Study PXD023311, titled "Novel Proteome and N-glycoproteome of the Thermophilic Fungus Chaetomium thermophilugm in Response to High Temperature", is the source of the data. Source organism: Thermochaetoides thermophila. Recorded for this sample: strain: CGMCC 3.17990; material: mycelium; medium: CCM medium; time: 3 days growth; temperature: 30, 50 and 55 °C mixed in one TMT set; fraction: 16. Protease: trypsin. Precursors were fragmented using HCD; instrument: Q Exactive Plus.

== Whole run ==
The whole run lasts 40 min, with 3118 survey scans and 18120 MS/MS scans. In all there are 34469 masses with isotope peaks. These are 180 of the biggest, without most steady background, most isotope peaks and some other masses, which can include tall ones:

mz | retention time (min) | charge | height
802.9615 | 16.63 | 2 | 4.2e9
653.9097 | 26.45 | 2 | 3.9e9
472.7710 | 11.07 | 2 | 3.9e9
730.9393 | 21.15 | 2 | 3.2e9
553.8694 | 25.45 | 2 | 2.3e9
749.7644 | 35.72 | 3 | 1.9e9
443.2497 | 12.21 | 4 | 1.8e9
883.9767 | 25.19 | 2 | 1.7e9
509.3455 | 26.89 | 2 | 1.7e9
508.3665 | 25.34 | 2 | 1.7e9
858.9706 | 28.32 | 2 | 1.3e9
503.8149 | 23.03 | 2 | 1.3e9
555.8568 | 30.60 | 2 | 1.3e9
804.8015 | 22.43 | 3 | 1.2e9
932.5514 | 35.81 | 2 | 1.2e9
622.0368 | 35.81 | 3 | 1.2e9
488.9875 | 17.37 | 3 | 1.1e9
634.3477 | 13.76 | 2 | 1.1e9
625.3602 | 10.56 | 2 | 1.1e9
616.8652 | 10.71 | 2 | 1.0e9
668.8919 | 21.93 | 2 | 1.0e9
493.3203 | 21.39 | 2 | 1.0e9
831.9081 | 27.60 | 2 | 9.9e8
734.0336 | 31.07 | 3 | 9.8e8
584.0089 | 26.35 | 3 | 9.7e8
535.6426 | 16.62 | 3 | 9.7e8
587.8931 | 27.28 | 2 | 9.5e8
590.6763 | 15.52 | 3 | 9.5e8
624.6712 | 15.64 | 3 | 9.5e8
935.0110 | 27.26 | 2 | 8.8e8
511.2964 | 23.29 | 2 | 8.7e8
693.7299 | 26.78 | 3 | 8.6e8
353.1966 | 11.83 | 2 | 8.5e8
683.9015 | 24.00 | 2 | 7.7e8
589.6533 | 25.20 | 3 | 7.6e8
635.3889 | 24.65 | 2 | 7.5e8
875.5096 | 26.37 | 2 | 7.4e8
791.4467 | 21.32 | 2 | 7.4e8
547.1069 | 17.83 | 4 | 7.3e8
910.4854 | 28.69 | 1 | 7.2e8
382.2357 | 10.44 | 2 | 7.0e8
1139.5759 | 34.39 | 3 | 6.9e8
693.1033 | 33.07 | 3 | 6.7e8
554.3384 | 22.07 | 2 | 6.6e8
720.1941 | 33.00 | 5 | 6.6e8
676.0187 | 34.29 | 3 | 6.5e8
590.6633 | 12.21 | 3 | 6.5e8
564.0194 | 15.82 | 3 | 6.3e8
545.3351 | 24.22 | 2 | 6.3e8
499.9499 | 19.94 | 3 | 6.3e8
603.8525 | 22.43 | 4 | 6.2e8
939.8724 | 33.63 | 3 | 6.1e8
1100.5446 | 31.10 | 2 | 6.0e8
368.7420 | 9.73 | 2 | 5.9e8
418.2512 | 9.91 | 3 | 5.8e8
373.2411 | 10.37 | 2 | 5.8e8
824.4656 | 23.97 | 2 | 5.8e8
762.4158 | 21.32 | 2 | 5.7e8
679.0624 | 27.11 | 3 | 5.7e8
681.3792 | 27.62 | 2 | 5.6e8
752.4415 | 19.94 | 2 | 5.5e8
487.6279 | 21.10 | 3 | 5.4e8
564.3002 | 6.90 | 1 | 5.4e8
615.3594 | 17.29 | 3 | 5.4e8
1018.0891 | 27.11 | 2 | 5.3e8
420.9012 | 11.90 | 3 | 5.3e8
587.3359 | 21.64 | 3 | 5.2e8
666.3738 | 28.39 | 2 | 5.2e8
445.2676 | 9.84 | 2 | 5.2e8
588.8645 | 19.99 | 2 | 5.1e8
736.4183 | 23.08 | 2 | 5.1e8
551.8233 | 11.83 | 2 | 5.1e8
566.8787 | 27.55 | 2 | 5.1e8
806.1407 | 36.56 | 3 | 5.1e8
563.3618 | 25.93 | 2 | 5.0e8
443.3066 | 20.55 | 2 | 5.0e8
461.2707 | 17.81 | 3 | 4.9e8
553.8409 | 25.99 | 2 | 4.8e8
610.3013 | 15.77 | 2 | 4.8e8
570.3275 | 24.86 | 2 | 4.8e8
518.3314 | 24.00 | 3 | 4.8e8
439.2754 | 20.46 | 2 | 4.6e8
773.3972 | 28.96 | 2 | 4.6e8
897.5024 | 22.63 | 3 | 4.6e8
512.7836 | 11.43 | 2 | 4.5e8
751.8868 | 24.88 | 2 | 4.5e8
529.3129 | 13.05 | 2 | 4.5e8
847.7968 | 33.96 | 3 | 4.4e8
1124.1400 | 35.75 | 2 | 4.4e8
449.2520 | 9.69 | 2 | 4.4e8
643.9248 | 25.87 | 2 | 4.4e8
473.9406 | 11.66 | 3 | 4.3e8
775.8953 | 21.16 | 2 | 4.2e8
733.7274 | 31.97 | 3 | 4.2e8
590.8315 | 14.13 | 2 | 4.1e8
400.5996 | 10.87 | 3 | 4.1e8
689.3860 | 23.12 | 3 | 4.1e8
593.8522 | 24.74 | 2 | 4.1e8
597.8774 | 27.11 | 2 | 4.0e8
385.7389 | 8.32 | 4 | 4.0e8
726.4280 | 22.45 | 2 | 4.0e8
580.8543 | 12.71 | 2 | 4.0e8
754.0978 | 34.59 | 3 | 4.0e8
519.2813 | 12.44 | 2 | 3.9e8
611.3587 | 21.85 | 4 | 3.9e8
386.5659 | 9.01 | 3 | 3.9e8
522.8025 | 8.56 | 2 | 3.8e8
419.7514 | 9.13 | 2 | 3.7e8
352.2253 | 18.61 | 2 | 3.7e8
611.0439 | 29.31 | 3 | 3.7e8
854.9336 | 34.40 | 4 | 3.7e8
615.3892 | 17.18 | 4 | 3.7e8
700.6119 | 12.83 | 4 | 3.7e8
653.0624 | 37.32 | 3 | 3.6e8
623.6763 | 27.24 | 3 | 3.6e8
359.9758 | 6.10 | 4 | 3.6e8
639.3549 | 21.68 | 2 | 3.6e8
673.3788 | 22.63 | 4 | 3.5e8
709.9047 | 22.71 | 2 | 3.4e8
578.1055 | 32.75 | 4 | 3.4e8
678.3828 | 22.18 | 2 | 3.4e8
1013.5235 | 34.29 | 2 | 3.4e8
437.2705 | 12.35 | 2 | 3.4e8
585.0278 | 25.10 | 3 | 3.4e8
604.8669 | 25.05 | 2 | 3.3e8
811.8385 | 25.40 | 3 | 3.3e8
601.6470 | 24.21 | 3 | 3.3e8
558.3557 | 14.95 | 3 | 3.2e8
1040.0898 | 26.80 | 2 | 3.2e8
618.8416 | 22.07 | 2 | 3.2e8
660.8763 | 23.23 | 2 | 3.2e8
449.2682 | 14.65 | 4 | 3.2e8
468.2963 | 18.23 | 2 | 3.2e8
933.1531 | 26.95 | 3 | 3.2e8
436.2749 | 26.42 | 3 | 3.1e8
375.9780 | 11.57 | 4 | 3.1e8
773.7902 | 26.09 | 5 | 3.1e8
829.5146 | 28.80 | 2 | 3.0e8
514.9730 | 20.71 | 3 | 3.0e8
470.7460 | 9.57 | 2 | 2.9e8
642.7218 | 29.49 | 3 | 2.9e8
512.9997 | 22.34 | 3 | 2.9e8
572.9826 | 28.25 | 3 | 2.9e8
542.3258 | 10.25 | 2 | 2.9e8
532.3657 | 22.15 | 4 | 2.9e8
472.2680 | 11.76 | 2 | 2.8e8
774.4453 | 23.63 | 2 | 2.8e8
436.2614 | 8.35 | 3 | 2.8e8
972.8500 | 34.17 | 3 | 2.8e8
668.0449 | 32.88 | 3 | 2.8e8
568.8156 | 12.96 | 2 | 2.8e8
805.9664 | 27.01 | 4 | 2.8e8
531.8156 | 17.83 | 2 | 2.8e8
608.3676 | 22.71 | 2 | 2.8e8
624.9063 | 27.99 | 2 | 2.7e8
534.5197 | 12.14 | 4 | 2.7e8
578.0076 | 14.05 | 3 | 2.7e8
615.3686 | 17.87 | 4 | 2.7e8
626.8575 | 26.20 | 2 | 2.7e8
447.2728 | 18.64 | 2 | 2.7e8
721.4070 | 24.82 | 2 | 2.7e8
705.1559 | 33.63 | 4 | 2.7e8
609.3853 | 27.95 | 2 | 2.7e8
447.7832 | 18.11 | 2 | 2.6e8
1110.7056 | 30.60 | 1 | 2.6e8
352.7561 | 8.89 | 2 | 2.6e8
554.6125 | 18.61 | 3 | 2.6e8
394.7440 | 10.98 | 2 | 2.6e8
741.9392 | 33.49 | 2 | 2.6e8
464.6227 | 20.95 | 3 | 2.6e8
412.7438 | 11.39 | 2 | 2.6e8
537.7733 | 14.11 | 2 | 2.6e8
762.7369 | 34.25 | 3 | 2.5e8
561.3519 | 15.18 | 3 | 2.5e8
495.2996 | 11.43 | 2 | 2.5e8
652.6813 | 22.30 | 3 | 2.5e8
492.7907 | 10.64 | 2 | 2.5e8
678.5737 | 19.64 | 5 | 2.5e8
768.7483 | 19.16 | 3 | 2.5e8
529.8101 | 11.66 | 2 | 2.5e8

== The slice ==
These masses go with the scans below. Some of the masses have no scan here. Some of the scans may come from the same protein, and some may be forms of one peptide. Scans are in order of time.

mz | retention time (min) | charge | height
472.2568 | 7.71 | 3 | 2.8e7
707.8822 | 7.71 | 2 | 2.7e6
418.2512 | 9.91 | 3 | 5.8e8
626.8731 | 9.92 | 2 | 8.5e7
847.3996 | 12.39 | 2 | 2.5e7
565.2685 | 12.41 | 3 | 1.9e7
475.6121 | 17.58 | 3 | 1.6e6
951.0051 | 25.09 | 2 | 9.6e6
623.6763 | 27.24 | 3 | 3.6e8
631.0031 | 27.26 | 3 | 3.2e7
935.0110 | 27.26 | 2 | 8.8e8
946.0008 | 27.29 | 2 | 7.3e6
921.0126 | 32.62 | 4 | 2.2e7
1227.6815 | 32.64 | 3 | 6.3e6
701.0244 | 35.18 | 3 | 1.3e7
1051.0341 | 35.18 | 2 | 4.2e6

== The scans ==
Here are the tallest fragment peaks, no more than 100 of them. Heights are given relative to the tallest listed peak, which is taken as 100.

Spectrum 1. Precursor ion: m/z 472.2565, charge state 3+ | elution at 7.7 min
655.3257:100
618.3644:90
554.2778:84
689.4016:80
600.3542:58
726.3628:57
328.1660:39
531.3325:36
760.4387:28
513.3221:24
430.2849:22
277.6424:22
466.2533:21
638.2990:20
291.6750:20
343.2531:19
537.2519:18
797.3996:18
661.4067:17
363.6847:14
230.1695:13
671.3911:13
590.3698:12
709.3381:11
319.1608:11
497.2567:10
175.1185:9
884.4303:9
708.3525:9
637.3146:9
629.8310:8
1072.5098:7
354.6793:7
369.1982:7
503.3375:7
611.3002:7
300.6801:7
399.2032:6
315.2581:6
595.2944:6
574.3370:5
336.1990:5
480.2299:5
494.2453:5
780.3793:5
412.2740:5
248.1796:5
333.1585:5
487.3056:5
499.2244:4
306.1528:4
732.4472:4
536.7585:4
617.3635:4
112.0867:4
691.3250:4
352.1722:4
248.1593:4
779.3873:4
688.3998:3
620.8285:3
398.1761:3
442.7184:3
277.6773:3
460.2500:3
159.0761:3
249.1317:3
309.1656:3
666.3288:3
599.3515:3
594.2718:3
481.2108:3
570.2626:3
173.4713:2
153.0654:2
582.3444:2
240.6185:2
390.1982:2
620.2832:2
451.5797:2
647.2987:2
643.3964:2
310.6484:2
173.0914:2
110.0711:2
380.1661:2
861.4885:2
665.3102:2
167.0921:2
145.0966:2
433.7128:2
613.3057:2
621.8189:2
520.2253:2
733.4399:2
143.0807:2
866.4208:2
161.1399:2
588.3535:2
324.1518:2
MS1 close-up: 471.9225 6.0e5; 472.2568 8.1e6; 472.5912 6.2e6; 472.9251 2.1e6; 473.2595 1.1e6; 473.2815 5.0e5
Shortlist:
- [TMT6plex]-ISTSAATGQH[Carbamidomethyl]R (0.90)
Protein: Putative woronin body protein (CTHT_0014000, G0S1L2, Chaetomium thermophilum)
Fragment annotation: 110.07 Imm-H; 112.09 Imm-R-17; 143.08 int AA; 145.10 int AT-28; 159.08 int SA; 173.09 int AT; 175.12 y1; 230.17 cleaved tag; 240.62 y3-17^2; 249.13 y3^2; 277.64 y4^2; 315.26 a1; 319.16 y5-18^2; 328.17 y5^2; 343.25 b1; 352.17 y2-17; 354.68 y6-18^2; 363.68 y6^2; 369.20 y2; 380.17 int GQH[Carbamidomethyl]; 390.20 y7-18^2; 399.20 y7^2; 412.27 b2-18; 430.28 b2; 433.71 y8-18^2; 442.72 y8^2; 466.25 precursor-18^3; 480.23 y3-17; 481.21 int TGQH[Carbamidomethyl]; 497.26 y3; 503.34 a3; 513.32 b3-18; 531.33 b3; 536.76 y10^2; 537.25 y4-17; 554.28 y4; 590.37 a4; 600.35 b4-18; 618.36 b4; 620.83 b10^2; 637.31 y5-18; 638.30 y5-17; 655.33 y5; 661.41 a5; 671.39 b5-18; 689.40 b5; 708.35 y6-18; 709.34 y6-17; 726.36 y6; 732.45 a6; 760.44 b6; 779.39 y7-18; 780.38 y7-17; 797.40 y7; 861.49 b7; 866.42 y8-18; 884.43 y8; 1072.51 y10

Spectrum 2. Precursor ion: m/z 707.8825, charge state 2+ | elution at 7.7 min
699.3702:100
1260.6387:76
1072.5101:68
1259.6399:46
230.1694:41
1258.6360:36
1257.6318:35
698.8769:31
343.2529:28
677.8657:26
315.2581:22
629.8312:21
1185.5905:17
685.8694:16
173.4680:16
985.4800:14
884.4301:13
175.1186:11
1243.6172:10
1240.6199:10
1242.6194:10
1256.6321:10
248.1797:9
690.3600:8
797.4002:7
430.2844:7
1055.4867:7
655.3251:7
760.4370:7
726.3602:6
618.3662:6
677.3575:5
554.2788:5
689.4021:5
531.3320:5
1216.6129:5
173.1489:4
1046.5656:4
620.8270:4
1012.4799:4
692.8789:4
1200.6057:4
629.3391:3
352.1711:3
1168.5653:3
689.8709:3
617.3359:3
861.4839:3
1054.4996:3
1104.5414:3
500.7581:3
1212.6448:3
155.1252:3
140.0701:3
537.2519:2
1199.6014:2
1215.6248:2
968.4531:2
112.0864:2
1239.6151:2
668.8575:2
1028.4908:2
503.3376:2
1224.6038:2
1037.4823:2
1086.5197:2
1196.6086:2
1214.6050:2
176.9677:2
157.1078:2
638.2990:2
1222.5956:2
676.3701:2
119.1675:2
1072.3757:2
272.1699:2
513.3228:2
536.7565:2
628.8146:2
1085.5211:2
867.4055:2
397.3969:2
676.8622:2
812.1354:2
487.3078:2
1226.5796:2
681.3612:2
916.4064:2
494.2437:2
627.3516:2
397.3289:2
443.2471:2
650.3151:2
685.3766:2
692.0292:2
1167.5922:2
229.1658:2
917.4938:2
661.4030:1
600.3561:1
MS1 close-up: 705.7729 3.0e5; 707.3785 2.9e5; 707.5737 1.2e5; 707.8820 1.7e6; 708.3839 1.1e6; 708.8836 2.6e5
Same neutral mass as scan 1, in a different charge state and at about the same time. The peaks in common include scan 1's y1, y4, y5, y6, y7, y8, y10 and y10^2.
Shortlist:
- [TMT6plex]-ISTSAATGQH[Carbamidomethyl]R (0.90)
Protein: Putative woronin body protein (CTHT_0014000, G0S1L2, Chaetomium thermophilum)
Fragment annotation: 112.09 Imm-R-17; 157.11 y1-18; 175.12 y1; 230.17 cleaved tag; 315.26 a1; 343.25 b1; 352.17 y2-17; 430.28 b2; 503.34 a3; 513.32 b3-18; 531.33 b3; 536.76 y10^2; 537.25 y4-17; 554.28 y4; 600.36 b4-18; 618.37 b4; 620.83 b10^2; 638.30 y5-17; 655.33 y5; 661.40 a5; 689.40 b5; 698.88 precursor-18^2; 699.37 precursor-17^2; 726.36 y6; 760.44 b6; 797.40 y7; 861.48 b7; 867.41 y8-17; 884.43 y8; 968.45 y9-17; 985.48 y9; 1046.57 b9; 1054.50 y10-18; 1055.49 y10-17; 1072.51 y10

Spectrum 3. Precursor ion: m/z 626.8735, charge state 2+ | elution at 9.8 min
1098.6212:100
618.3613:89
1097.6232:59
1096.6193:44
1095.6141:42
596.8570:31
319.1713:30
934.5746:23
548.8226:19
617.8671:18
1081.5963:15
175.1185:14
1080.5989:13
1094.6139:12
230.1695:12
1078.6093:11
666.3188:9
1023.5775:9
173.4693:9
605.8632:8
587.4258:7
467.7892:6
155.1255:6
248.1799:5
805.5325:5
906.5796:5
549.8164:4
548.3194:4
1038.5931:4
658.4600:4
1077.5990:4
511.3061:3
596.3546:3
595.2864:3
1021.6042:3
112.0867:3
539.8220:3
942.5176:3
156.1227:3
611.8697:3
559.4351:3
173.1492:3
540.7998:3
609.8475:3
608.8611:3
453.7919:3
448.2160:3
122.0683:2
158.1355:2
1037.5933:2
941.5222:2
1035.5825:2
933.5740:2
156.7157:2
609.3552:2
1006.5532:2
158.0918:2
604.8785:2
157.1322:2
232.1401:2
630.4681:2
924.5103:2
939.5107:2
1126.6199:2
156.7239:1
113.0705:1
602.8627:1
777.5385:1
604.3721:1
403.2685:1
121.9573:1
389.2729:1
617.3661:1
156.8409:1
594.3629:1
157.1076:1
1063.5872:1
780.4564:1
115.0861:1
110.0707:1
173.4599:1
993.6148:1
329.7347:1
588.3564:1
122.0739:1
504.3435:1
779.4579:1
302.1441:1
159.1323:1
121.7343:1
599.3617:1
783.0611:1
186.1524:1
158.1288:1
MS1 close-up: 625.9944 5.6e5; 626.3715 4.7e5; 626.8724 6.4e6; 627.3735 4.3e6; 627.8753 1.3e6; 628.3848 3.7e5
Shortlist:
- [TMT6plex]-K[TMT6plex]AFESGR (0.99)
Protein: Putative woronin body protein (CTHT_0014000, G0S1L2, Chaetomium thermophilum)
Fragment annotation: 112.09 Imm-R-17; 157.11 y1-18; 158.09 y1-17; 175.12 y1; 230.17 cleaved tag; 232.14 y2; 302.14 y3-17; 319.17 y3; 448.22 y4; 467.79 b4^2; 511.31 b5^2; 539.82 b6^2; 559.44 a1; 587.43 b1; 595.29 y5; 617.87 precursor-18^2; 618.36 precursor-17^2; 630.47 a2; 658.46 b2; 666.32 y6; 777.54 a3; 805.53 b3; 906.58 a4; 934.57 b4; 993.61 a5; 1021.60 b5

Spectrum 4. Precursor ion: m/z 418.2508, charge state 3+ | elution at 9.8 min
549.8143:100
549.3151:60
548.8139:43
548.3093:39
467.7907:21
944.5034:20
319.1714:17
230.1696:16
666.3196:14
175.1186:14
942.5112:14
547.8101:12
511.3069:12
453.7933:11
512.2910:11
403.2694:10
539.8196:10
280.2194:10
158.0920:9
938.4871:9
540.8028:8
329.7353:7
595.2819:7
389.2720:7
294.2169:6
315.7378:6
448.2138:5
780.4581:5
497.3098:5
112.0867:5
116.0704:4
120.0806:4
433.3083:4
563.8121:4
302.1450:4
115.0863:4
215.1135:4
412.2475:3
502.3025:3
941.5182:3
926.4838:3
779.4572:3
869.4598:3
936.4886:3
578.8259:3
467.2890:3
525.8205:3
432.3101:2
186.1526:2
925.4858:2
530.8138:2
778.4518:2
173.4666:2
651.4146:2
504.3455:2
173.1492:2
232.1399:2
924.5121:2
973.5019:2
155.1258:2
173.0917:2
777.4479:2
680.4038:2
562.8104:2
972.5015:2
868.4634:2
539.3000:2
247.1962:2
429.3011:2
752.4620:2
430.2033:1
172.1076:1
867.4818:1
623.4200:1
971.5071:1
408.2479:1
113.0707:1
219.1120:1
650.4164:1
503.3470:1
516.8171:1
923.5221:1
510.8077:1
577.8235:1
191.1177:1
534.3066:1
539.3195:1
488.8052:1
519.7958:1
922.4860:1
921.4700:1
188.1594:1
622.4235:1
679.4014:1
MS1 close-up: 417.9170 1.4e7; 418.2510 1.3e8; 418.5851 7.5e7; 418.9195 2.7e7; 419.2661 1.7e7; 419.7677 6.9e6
Same neutral mass as scan 3, in a different charge state and at about the same time. The peaks in common include that scan's b5^2, b6^2, y1, y2, y3, y4, y5 and y6.
Shortlist:
- [TMT6plex]-K[TMT6plex]AFESGR (0.99)
Protein: Putative woronin body protein (CTHT_0014000, G0S1L2, Chaetomium thermophilum)
Fragment annotation: 112.09 Imm-R-17; 120.08 Imm-F; 158.09 y1-17; 175.12 y1; 215.11 y2-17; 230.17 cleaved tag; 232.14 y2; 294.22 b1^2; 302.15 y3-17; 319.17 y3; 329.74 b2^2; 403.27 b3^2; 412.25 precursor-18^3; 430.20 y4-18; 448.21 y4; 467.79 b4^2; 502.30 b5-18^2; 511.31 b5^2; 530.81 b6-18^2; 539.82 b6^2; 595.28 y5; 666.32 y6

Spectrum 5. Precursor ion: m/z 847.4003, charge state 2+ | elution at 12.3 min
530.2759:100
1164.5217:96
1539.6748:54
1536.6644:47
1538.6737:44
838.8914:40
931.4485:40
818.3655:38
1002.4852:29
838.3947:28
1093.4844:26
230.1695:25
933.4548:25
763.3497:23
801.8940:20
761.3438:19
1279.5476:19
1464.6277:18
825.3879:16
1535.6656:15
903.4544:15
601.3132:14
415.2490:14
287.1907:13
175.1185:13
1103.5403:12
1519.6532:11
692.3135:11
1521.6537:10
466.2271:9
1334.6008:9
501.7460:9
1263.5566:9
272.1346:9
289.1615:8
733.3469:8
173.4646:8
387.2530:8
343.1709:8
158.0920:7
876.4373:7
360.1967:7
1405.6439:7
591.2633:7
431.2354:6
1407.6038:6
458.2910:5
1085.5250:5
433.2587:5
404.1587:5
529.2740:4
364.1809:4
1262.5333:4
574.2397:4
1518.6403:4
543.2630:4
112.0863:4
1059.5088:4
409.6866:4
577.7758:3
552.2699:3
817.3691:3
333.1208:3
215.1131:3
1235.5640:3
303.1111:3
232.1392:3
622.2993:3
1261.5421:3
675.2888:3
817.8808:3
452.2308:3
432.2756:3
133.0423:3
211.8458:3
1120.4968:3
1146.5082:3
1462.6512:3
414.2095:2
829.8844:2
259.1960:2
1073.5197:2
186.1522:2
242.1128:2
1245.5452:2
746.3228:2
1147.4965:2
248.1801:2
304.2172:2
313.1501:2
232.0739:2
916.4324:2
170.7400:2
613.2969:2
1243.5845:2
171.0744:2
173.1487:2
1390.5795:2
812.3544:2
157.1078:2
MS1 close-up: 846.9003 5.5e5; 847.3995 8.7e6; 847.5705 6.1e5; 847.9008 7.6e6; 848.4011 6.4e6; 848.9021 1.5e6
Shortlist:
- [TMT6plex]-GQDAC[Carbamidomethyl]GIATC[Carbamidomethyl]AAGGR (0.99)
Protein: Amidophosphoribosyltransferase (CTHT_0062440, G0SE51, Chaetomium thermophilum)
Fragment annotation: 112.09 Imm-R-17; 133.04 Imm-C(cam); 157.11 y1-18; 158.09 y1-17; 175.12 y1; 215.11 y2-17; 230.17 cleaved tag; 232.07 int AC[Carbamidomethyl]; 232.14 y2; 259.20 a1; 272.13 y3-17; 287.19 b1; 289.16 y3; 303.11 int C[Carbamidomethyl]AA; 333.12 int ATC[Carbamidomethyl]; 343.17 y4-17; 360.20 y4; 387.25 a2; 404.16 int ATC[Carbamidomethyl]A; 414.21 y5-17; 415.25 b2; 431.24 y5; 530.28 b3; 574.24 y6-17; 591.26 y6; 601.31 b4; 675.29 y7-17; 692.31 y7; 733.35 a5; 746.32 y8-17; 761.34 b5; 763.35 y8; 818.37 b6; 838.39 precursor-18^2; 838.89 precursor-17^2; 876.44 y9; 903.45 a7; 916.43 y10-17; 931.45 b7; 933.45 y10; 1002.49 b8; 1085.53 b9-18; 1093.48 y11; 1103.54 b9; 1146.51 y12-18; 1147.50 y12-17; 1164.52 y12; 1235.56 a10; 1245.55 b10-18; 1261.54 y13-18; 1262.53 y13-17; 1263.56 b10; 1279.55 y13; 1334.60 b11; 1390.58 y14-17; 1405.64 b12; 1407.60 y14; 1462.65 b13

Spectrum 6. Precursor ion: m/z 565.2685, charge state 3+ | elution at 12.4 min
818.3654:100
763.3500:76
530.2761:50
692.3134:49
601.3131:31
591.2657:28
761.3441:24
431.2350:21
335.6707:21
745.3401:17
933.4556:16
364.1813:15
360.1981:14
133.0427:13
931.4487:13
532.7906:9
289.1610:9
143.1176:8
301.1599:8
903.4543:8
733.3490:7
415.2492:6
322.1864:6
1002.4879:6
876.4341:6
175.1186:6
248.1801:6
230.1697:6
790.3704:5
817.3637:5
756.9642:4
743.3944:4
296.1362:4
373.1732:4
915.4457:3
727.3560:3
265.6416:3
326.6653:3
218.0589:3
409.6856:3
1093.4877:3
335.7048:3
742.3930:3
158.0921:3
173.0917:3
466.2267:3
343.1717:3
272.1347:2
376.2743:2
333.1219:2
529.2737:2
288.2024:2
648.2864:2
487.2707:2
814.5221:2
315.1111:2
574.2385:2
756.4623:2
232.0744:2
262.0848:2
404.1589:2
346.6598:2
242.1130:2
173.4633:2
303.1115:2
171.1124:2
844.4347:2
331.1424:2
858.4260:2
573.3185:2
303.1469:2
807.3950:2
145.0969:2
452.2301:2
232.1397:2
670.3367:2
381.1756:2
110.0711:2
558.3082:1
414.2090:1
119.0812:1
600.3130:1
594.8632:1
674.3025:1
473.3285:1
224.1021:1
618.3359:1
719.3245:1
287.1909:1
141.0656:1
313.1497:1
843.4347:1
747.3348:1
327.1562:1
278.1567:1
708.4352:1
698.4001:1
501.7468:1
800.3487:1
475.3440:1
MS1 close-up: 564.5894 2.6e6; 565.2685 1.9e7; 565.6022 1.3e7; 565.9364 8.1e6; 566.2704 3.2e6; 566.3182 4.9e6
The same neutral mass as scan 5, in a different charge state and at about the same time. Shared peaks include that scan's y4, y5, y6, y7, y8, y9, y10 and y11.
Shortlist:
- [TMT6plex]-GQDAC[Carbamidomethyl]GIATC[Carbamidomethyl]AAGGR (0.99)
Protein: Amidophosphoribosyltransferase (CTHT_0062440, G0SE51, Chaetomium thermophilum)
Fragment annotation: 133.04 Imm-C(cam); 143.12 int GI-28; 145.10 int AT-28; 158.09 y1-17; 171.11 int GI; 173.09 int AT; 175.12 y1; 218.06 int C[Carbamidomethyl]G; 230.17 cleaved tag; 232.07 int AC[Carbamidomethyl]; 232.14 y2; 262.08 int TC[Carbamidomethyl]; 272.13 y3-17; 287.19 b1; 289.16 y3; 296.14 y6^2; 303.11 int C[Carbamidomethyl]AA; 315.11 int ATC[Carbamidomethyl]-18; 331.14 int C[Carbamidomethyl]GI; 333.12 int ATC[Carbamidomethyl]; 343.17 y4-17; 346.66 y7^2; 360.20 y4; 373.17 y8-18^2; 404.16 int ATC[Carbamidomethyl]A; 414.21 y5-17; 415.25 b2; 431.24 y5; 530.28 b3; 573.32 a4; 574.24 y6-17; 591.27 y6; 601.31 b4; 674.30 y7-18; 692.31 y7; 733.35 a5; 745.34 y8-18; 761.34 b5; 763.35 y8; 790.37 a6; 800.35 b6-18; 818.37 b6; 858.43 y9-18; 876.43 y9; 903.45 a7; 915.45 y10-18; 931.45 b7; 933.46 y10; 1002.49 b8; 1093.49 y11

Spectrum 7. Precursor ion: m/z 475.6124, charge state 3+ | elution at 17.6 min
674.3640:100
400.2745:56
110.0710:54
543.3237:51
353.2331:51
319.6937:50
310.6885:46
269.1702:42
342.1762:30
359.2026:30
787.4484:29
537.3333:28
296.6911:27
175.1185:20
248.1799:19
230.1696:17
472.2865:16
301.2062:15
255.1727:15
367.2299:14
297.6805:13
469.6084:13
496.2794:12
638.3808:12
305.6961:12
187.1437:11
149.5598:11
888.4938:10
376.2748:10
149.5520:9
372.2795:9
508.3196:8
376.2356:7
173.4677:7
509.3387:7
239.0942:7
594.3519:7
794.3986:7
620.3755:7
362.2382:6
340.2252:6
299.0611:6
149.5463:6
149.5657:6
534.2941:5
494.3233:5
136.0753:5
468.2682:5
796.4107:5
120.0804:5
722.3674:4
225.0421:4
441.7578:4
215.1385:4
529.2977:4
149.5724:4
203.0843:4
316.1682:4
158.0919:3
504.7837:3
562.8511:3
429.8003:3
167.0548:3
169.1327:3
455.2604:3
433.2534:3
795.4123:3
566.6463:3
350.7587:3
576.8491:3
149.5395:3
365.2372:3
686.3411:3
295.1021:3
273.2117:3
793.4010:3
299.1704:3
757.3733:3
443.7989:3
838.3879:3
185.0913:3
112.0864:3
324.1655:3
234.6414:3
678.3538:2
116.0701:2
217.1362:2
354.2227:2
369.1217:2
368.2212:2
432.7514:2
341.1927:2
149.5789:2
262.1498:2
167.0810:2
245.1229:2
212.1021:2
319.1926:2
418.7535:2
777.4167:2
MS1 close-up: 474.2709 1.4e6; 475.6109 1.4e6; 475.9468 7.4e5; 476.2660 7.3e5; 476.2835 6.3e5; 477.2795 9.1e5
Shortlist:
- [TMT6plex]-AVHTIMALPSR (0.99)
Protein: Uncharacterized protein (CTHT_0042010, G0SAE7, Chaetomium thermophilum)
Fragment annotation: 110.07 Imm-H; 112.09 Imm-R-17; 158.09 y1-17; 167.08 int PS-18; 175.12 y1; 185.09 int PS; 187.14 int TI-28; 203.08 int MA; 215.14 int TI; 230.17 cleaved tag; 245.12 y2-17; 262.15 y2; 269.17 b3^2; 273.21 a1; 301.21 b1; 310.69 b4-18^2; 316.17 int IMA; 319.69 b4^2; 341.19 y3-18; 342.18 y3-17; 359.20 y3; 367.23 b5-18^2; 372.28 a2; 376.24 b5^2; 400.27 b2; 432.75 b6-18^2; 441.76 b6^2; 455.26 y4-17; 468.27 b7-18^2; 469.61 precursor-18^3; 472.29 y4; 509.34 a3; 537.33 b3; 543.32 y5; 620.38 b4-18; 638.38 b4; 674.36 y6; 787.45 y7; 888.49 y8

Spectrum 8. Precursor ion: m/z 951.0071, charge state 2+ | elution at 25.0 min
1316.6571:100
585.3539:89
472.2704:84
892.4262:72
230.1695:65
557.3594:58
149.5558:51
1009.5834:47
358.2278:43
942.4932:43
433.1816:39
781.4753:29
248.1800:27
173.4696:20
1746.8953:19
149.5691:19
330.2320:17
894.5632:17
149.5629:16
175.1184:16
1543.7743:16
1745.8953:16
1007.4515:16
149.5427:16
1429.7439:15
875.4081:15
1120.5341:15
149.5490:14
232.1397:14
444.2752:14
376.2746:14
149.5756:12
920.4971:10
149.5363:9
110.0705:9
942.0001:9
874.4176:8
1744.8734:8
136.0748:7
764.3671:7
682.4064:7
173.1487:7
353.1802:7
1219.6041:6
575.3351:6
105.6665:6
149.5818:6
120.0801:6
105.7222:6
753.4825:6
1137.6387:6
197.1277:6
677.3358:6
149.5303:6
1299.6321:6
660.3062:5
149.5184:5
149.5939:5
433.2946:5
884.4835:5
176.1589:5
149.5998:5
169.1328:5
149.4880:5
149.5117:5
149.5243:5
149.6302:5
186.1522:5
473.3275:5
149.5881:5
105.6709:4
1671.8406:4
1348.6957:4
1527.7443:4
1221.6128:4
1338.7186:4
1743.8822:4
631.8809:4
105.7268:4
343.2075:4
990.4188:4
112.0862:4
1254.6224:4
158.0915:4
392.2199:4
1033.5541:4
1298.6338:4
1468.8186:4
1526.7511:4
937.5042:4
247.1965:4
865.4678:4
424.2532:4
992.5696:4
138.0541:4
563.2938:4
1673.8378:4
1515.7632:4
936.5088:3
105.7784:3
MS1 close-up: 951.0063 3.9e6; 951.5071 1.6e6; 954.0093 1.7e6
Shortlist:
- [TMT6plex]-QNLPVIDQSNLW[Dioxidation]GR (0.90)
Protein: Putative woronin body protein (CTHT_0014000, G0S1L2, Chaetomium thermophilum)
Fragment annotation: 112.09 Imm-R-17; 158.09 y1-17; 169.13 int PV-28; 175.12 y1; 197.13 int PV; 230.17 cleaved tag; 232.14 y2; 330.23 a1; 358.23 b1; 424.25 int NLPV; 433.18 y3-17; 444.28 a2; 472.27 b2; 557.36 a3; 563.29 y4; 585.35 b3; 660.31 y5-17; 677.34 y5; 682.41 b4; 753.48 a5; 764.37 y6; 781.48 b5; 874.42 y7-18; 892.43 y7; 894.56 b6; 942.00 precursor-18^2; 942.49 precursor-17^2; 990.42 y8-17; 1007.45 y8; 1009.58 b7; 1120.53 y9; 1137.64 b8; 1219.60 y10; 1298.63 y11-18; 1299.63 y11-17; 1316.66 y11; 1338.72 b10; 1429.74 y12; 1526.75 y13-17; 1527.74 y13-17+i; 1543.77 y13

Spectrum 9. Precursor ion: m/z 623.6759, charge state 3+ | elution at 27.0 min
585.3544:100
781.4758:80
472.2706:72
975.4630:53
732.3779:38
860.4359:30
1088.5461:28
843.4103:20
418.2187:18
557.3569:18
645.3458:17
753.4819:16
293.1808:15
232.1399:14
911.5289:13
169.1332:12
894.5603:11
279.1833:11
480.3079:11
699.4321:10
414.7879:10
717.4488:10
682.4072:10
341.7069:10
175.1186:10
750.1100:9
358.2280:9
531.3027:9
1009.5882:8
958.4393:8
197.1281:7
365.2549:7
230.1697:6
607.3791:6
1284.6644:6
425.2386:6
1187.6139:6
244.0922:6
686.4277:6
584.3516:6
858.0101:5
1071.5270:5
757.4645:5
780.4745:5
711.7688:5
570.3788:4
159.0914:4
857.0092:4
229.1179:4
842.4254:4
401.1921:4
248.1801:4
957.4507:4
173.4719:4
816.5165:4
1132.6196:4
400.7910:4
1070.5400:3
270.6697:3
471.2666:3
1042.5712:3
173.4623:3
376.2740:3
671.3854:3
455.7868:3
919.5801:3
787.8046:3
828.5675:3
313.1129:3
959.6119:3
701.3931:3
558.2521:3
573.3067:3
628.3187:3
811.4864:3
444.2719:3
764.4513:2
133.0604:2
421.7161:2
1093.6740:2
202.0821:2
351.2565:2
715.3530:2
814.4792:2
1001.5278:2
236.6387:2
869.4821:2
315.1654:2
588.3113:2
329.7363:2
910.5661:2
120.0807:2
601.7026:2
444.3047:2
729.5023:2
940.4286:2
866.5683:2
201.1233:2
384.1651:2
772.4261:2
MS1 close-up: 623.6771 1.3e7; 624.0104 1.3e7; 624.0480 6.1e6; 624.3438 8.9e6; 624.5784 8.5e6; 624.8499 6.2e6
Compared with scan 8, the neutral mass is about 31.99 Da lighter. Recurring here: that scan's b2, b3, b4, b5, b6, b7, y1 and y2. Shifted by that mass: that scan's y4 to 531.30, y5 to 645.35, y6 to 732.38, y7 to 860.44, y8 to 975.46.
Shortlist:
- [TMT6plex]-QNLPVIDQSNLWGR (0.99)
Protein: Putative woronin body protein (CTHT_0014000, G0S1L2, Chaetomium thermophilum)
Fragment annotation: 159.09 Imm-W; 169.13 int PV-28; 175.12 y1; 197.13 int PV; 201.12 int ID-28; 202.08 int SN; 229.12 int ID; 230.17 cleaved tag; 232.14 y2; 244.09 int DQ; 315.17 int SNL; 358.23 b1; 401.19 y3-17; 418.22 y3; 421.72 y7-18^2; 425.24 int PVID; 444.27 a2; 472.27 b2; 531.30 y4; 557.36 a3; 585.35 b3; 628.32 y5-17; 645.35 y5; 682.41 b4; 715.35 y6-17; 732.38 y6; 753.48 a5; 764.45 b5-17; 781.48 b5; 842.43 y7-18; 843.41 y7-17; 860.44 y7; 866.57 a6; 894.56 b6; 957.45 y8-18; 958.44 y8-17; 975.46 y8; 1009.59 b7; 1070.54 y9-18; 1071.53 y9-17; 1088.55 y9; 1187.61 y10; 1284.66 y11
Likely co-fragmented peptide: [TMT6plex]-K[TMT6plex]AAVMPLLDLGQR [z=3] - 588.31 y5; 701.39 y6; 729.50 b3; 814.48 y7; 828.57 b4; 911.53 y8; 959.61 b5; 1042.57 y9

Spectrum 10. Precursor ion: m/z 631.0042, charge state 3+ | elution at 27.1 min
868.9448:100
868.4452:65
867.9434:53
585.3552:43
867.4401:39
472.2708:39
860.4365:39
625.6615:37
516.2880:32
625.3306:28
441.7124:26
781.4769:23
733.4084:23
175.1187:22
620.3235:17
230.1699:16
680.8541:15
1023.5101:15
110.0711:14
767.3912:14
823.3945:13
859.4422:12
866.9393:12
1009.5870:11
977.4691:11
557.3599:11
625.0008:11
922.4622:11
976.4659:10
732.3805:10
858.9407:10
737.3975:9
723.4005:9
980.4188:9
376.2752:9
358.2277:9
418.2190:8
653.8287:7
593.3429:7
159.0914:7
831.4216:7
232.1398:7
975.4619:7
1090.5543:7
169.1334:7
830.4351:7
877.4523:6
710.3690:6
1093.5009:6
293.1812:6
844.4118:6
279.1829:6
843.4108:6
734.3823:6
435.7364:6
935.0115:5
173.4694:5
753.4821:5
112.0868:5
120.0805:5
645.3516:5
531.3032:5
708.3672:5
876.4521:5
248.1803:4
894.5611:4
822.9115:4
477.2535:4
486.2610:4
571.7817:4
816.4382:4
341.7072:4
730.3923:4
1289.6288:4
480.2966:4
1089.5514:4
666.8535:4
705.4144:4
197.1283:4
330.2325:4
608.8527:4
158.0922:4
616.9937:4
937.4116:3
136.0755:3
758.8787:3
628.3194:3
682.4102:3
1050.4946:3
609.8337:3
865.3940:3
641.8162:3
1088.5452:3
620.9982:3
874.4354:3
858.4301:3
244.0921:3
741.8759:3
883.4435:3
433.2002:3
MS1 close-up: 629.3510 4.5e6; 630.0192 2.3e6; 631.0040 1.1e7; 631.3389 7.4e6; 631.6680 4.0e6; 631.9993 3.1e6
Compared with scan 9, the neutral mass is about 21.98 Da heavier. The peaks in common include that scan's b6, y1, y2, y3, y4, y5, y6 and y7.
Shortlist:
- [TMT6plex]-QNLPVIDQSNLWGR plus a sodium ion in place of a proton (+21.982 Da), site not determined (0.90)
Protein: Putative woronin body protein (CTHT_0014000, G0S1L2, Chaetomium thermophilum)
Fragment annotation: 112.09 Imm-R-17; 158.09 y1-17; 159.09 Imm-W; 175.12 y1; 230.17 cleaved tag; 232.14 y2; 330.23 a1; 358.23 b1; 418.22 y3; 472.27 b2; 531.30 y4; 557.36 a3; 585.36 b3; 625.00 precursor-18^3; 625.33 precursor-17^3; 625.66 precursor-17^3+i; 628.32 y5-17; 645.35 y5; 653.83 y11^2; 682.41 b4; 710.37 y12^2; 732.38 y6; 753.48 a5; 758.88 y13-17^2; 767.39 y13^2; 781.48 b5; 843.41 y7-17; 844.41 y7-17+i; 860.44 y7; 894.56 b6; 980.42 y8-17; 1093.50 y9-17; 1289.63 y11-17

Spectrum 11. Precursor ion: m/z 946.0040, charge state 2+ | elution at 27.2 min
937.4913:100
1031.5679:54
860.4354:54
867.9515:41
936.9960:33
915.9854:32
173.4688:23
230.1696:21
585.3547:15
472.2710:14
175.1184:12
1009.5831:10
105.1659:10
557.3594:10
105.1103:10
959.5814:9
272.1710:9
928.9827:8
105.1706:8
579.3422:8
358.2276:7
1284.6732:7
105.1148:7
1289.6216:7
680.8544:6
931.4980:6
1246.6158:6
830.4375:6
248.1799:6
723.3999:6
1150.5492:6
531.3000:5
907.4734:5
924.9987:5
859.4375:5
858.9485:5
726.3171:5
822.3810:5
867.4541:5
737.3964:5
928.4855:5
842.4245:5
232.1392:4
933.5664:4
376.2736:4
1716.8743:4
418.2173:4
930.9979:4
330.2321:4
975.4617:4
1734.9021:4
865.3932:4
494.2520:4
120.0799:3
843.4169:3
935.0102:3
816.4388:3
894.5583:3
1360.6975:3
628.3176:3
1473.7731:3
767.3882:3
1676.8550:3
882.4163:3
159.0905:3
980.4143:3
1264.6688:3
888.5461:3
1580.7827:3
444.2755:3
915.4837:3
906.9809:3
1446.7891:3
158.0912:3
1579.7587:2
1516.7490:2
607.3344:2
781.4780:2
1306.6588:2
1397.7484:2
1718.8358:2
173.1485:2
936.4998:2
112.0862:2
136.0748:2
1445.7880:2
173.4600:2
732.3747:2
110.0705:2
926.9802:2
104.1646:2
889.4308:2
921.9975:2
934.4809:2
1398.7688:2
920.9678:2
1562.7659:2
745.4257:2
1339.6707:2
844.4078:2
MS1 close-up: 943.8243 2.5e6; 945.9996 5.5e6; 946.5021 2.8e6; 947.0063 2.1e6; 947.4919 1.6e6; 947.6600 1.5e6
Same neutral mass as scan 10, in a different charge state and at about the same time. Shared peaks include that scan's b6, y1, y2, y3, y4, y6, y7 and y13^2.
Shortlist:
- [TMT6plex]-QNLPVIDQSNLWGR, carrying a sodium ion in place of a proton (+21.982 Da) at an undetermined site (0.90)
Protein: Putative woronin body protein (CTHT_0014000, G0S1L2, Chaetomium thermophilum)
Fragment annotation: 112.09 Imm-R-17; 158.09 y1-17; 159.09 Imm-W; 175.12 y1; 230.17 cleaved tag; 232.14 y2; 330.23 a1; 358.23 b1; 418.22 y3; 444.28 a2; 472.27 b2; 531.30 y4; 557.36 a3; 585.35 b3; 628.32 y5-17; 732.37 y6; 767.39 y13^2; 781.48 b5; 842.42 y7-18; 843.42 y7-17; 860.44 y7; 894.56 b6; 937.00 precursor-18^2; 937.49 precursor-17^2; 980.41 y8-17; 1031.57 b7; 1289.62 y11-17; 1306.66 y11; 1360.70 b10; 1445.79 a11; 1446.79 a11+i; 1473.77 b11; 1516.75 y13-17; 1716.87 b13

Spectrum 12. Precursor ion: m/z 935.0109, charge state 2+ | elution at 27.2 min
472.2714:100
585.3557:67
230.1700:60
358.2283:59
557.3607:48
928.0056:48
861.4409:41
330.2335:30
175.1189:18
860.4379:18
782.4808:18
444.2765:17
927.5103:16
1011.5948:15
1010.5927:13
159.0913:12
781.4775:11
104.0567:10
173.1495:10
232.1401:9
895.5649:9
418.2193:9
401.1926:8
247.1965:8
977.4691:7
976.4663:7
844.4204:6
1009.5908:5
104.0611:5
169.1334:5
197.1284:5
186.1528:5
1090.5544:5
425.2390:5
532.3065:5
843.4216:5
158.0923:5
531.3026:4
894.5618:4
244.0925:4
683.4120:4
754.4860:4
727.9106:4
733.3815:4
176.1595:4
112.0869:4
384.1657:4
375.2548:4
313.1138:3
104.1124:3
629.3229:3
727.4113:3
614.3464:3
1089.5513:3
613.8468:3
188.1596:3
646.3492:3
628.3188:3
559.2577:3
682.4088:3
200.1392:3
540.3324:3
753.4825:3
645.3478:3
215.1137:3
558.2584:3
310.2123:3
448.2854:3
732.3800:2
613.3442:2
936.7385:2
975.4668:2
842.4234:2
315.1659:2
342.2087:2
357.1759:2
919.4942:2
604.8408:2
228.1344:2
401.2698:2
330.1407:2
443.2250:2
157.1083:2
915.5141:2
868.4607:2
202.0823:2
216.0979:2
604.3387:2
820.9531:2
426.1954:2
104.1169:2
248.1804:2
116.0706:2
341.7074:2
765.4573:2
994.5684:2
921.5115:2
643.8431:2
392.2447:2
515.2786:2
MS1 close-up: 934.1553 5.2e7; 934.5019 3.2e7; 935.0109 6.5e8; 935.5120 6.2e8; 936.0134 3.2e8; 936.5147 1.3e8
Same neutral mass as scan 9, at another charge and at about the same time. Shared peaks include scan 9's y1, y2, y3, y4, y5, y6, y7 and y8.
Shortlist:
- [TMT6plex]-QNLPVIDQSNLWGR (0.99)
Protein: Putative woronin body protein (CTHT_0014000, G0S1L2, Chaetomium thermophilum)
Fragment annotation: 112.09 Imm-R-17; 157.11 y1-18; 158.09 y1-17; 159.09 Imm-W; 169.13 int PV-28; 175.12 y1; 197.13 int PV; 200.14 int NL-28; 202.08 int SN; 215.11 y2-17; 216.10 int QS; 228.13 int NL; 230.17 cleaved tag; 232.14 y2; 244.09 int DQ; 310.21 int LPV; 315.17 int SNL; 330.14 int QSN; 330.23 a1; 357.18 int IDQ; 358.23 b1; 401.19 y3-17; 418.22 y3; 425.24 int PVID; 443.23 int QSNL; 444.28 a2; 472.27 b2; 531.30 y4; 557.36 a3; 585.36 b3; 628.32 y5-17; 645.35 y5; 682.41 b4; 732.38 y6; 753.48 a5; 781.48 b5; 842.42 y7-18; 860.44 y7; 894.56 b6; 975.47 y8; 1009.59 b7

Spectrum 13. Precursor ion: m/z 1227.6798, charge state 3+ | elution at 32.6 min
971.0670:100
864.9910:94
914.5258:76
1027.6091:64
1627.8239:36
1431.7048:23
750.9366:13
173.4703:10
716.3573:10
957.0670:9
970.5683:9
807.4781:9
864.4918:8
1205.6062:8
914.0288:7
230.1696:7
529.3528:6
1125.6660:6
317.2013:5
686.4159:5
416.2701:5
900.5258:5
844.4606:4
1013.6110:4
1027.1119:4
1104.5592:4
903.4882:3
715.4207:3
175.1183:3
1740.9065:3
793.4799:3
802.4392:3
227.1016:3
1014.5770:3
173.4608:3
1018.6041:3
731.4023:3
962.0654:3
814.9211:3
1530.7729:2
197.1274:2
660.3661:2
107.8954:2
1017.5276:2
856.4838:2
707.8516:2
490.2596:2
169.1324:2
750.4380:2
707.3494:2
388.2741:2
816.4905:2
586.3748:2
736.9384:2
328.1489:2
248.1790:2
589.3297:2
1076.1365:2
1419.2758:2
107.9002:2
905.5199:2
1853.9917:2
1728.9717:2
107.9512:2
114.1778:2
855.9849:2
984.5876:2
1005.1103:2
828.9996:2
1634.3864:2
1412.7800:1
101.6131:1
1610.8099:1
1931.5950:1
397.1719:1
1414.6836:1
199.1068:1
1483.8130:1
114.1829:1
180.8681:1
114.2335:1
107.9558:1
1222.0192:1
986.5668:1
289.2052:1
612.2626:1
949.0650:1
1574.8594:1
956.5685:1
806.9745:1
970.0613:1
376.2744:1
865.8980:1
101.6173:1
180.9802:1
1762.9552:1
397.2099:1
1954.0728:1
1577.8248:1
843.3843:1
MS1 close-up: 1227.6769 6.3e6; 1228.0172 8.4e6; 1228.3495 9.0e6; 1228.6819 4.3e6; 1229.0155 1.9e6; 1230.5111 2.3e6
Shortlist:
- [TMT6plex]-SVLGEEGLK[TMT6plex]EIDVIIPVPETSNTAAAVVSER (0.99)
Protein: Amidophosphoribosyltransferase (CTHT_0062440, G0SE51, Chaetomium thermophilum)
Fragment annotation: 169.13 int PV-28; 175.12 y1; 197.13 int PV; 199.11 int PE-28; 227.10 int PE; 230.17 cleaved tag; 289.21 a1; 317.20 b1; 328.15 int PET; 388.27 a2; 416.27 b2; 490.26 y4; 529.35 b3; 586.37 b4; 589.33 y5; 660.37 y6; 686.42 b9^2; 707.35 y14-18^2; 707.85 y14-18^2+i; 715.42 b5; 716.36 y14^2; 731.40 y7; 750.94 b10^2; 802.44 y8; 807.48 b11^2; 844.46 b6; 855.98 b12-18^2; 856.48 b12-17^2; 864.99 b12^2; 903.49 y9; 905.52 b13-18^2; 914.53 b13^2; 962.07 b14-18^2; 971.07 b14^2; 1017.53 y10; 1018.60 b15-18^2; 1027.61 b15^2; 1076.14 b16^2; 1104.56 y11; 1125.67 b17^2; 1205.61 y12; 1414.68 y14-17; 1431.70 y14; 1483.81 y26^2; 1530.77 y15; 1610.81 y16-17; 1627.82 y16; 1728.97 b12; 1740.91 y17; 1853.99 y18

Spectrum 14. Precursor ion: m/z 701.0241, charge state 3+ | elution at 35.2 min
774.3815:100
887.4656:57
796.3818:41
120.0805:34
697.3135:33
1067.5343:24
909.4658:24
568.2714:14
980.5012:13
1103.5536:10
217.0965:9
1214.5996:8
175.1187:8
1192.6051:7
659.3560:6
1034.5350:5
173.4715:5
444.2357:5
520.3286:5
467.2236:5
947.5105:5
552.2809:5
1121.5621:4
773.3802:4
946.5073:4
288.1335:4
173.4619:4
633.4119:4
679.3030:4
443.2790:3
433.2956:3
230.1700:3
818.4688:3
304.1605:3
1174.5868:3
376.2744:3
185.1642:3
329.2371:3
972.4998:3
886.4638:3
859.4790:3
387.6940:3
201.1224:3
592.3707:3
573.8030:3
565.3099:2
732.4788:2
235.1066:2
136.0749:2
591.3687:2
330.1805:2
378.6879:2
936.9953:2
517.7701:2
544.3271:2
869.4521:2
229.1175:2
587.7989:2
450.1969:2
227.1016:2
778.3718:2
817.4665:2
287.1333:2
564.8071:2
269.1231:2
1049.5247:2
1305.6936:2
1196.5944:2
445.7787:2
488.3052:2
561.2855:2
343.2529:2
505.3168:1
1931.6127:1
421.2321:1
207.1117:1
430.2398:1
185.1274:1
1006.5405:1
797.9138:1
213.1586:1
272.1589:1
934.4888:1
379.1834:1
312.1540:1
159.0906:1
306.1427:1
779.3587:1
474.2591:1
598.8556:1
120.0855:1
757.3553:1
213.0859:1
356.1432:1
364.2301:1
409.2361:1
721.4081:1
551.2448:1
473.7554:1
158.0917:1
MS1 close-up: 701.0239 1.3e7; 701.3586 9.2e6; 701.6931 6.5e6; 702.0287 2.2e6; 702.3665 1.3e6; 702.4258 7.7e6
Shortlist:
- [TMT6plex]-VNTDDIFSALVETYER (0.99)
Protein: Amidophosphoribosyltransferase (CTHT_0062440, G0SE51, Chaetomium thermophilum)
Fragment annotation: 120.08 Imm-F; 136.07 Imm-Y; 158.09 y1-17; 175.12 y1; 185.13 int AL; 185.16 int LV-28; 201.12 int DI-28; 207.11 int FS-28; 213.16 int LV; 217.10 int FS-18; 229.12 int DI; 230.17 cleaved tag; 235.11 int FS; 272.16 int SAL; 287.13 y2-17; 288.13 int FSA-18; 304.16 y2; 306.14 int FSA; 329.24 b1; 443.28 b2; 450.20 y3-17; 467.22 y3; 544.33 b3; 551.24 y4-17; 568.27 y4; 659.36 b4; 679.30 y5-18; 697.31 y5; 757.36 b5-17; 774.38 b5; 778.37 y6-18; 779.36 y6-17; 796.38 y6; 869.45 b6-18; 887.47 b6; 909.47 y7; 980.50 y8; 1006.54 a7; 1034.54 b7; 1049.52 y9-18; 1067.53 y9; 1103.55 b8-18; 1121.56 b8; 1174.59 b9-18; 1192.61 b9; 1196.59 y10-18; 1214.60 y10; 1305.69 b10

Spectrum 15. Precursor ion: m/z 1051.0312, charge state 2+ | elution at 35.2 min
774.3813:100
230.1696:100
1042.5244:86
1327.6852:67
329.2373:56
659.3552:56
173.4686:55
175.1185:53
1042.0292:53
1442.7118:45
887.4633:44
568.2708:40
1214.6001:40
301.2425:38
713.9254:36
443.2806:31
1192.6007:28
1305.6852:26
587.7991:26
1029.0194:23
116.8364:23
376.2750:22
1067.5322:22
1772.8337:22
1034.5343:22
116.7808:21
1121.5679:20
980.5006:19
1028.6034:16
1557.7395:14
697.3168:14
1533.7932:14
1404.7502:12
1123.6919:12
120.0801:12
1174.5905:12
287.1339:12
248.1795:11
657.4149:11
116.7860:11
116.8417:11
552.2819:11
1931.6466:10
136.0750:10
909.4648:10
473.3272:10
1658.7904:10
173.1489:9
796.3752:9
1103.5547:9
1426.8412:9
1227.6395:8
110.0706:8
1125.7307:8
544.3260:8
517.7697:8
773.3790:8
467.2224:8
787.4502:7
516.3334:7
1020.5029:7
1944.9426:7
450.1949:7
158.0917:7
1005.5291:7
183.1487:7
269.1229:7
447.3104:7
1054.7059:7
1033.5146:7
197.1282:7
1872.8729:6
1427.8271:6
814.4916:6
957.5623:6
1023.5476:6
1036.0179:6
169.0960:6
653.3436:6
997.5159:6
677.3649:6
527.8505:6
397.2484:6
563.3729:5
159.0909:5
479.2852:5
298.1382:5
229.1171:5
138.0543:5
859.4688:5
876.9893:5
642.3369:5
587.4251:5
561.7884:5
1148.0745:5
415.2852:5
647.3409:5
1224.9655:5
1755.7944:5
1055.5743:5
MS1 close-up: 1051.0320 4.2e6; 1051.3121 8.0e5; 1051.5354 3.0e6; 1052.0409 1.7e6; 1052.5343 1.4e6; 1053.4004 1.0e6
The same neutral mass as scan 14, in a different charge state and at about the same time. Shared peaks include scan 14's y3, y4, y5, y6, y7, y8, y9 and y10.
Shortlist:
- [TMT6plex]-VNTDDIFSALVETYER (0.99)
Protein: Amidophosphoribosyltransferase (CTHT_0062440, G0SE51, Chaetomium thermophilum)
Fragment annotation: 120.08 Imm-F; 136.08 Imm-Y; 158.09 y1-17; 175.12 y1; 229.12 int DI; 230.17 cleaved tag; 287.13 y2-17; 301.24 a1; 329.24 b1; 415.29 a2; 443.28 b2; 450.19 y3-17; 467.22 y3; 516.33 a3; 544.33 b3; 568.27 y4; 659.36 b4; 697.32 y5; 774.38 b5; 796.38 y6; 859.47 a6; 887.46 b6; 909.46 y7; 980.50 y8; 1034.53 b7; 1042.03 precursor-18^2; 1042.52 precursor-17^2; 1067.53 y9; 1103.55 b8-18; 1121.57 b8; 1174.59 b9-18; 1192.60 b9; 1214.60 y10; 1305.69 b10; 1327.69 y11; 1404.75 b11; 1442.71 y12; 1533.79 b12; 1557.74 y13; 1658.79 y14; 1755.79 y15-17; 1772.83 y15

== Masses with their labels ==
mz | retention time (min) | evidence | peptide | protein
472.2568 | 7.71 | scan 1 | [TMT6plex]-ISTSAATGQH[Carbamidomethyl]R | Putative woronin body protein (G0S1L2)
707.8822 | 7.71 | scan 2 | [TMT6plex]-ISTSAATGQH[Carbamidomethyl]R | Putative woronin body protein (G0S1L2)
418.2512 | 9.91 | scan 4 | [TMT6plex]-K[TMT6plex]AFESGR | Putative woronin body protein (G0S1L2)
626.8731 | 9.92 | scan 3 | [TMT6plex]-K[TMT6plex]AFESGR | Putative woronin body protein (G0S1L2)
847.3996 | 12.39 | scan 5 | [TMT6plex]-GQDAC[Carbamidomethyl]GIATC[Carbamidomethyl]AAGGR | Amidophosphoribosyltransferase (G0SE51)
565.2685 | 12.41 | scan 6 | [TMT6plex]-GQDAC[Carbamidomethyl]GIATC[Carbamidomethyl]AAGGR | Amidophosphoribosyltransferase (G0SE51)
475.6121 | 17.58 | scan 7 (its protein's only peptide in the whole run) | [TMT6plex]-AVHTIMALPSR | Uncharacterized protein (G0SAE7) (rests on one peptide)
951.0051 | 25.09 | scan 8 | [TMT6plex]-QNLPVIDQSNLW[Dioxidation]GR | Putative woronin body protein (G0S1L2)
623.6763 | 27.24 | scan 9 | [TMT6plex]-QNLPVIDQSNLWGR | Putative woronin body protein (G0S1L2)
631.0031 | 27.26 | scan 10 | [TMT6plex]-QNLPVIDQSNLWGR + a sodium ion in place of a proton (+21.982 Da) (site open) | Putative woronin body protein (G0S1L2)
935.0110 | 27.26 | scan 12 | [TMT6plex]-QNLPVIDQSNLWGR | Putative woronin body protein (G0S1L2)
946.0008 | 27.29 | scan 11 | [TMT6plex]-QNLPVIDQSNLWGR with a sodium ion in place of a proton (+21.982 Da); the site is not settled | Putative woronin body protein (G0S1L2)
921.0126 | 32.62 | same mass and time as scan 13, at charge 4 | [TMT6plex]-SVLGEEGLK[TMT6plex]EIDVIIPVPETSNTAAAVVSER | Amidophosphoribosyltransferase (G0SE51)
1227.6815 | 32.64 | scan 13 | [TMT6plex]-SVLGEEGLK[TMT6plex]EIDVIIPVPETSNTAAAVVSER | Amidophosphoribosyltransferase (G0SE51)
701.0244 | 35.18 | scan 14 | [TMT6plex]-VNTDDIFSALVETYER | Amidophosphoribosyltransferase (G0SE51)
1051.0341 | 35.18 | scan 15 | [TMT6plex]-VNTDDIFSALVETYER | Amidophosphoribosyltransferase (G0SE51)

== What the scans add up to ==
- Scans 1, 2, 3, 4, 8, 9, 10, 11 and 12: 3 peptides of Putative woronin body protein (CTHT_0014000, G0S1L2, Chaetomium thermophilum). These scans cover residues 408-418, 478-491 and 494-500 of its 527 residues.
- Scans 5, 6, 13, 14 and 15: 3 peptides of Amidophosphoribosyltransferase (CTHT_0062440, G0SE51, Chaetomium thermophilum). These scans cover residues 32-46, 153-168 and 296-326 of its 576 residues.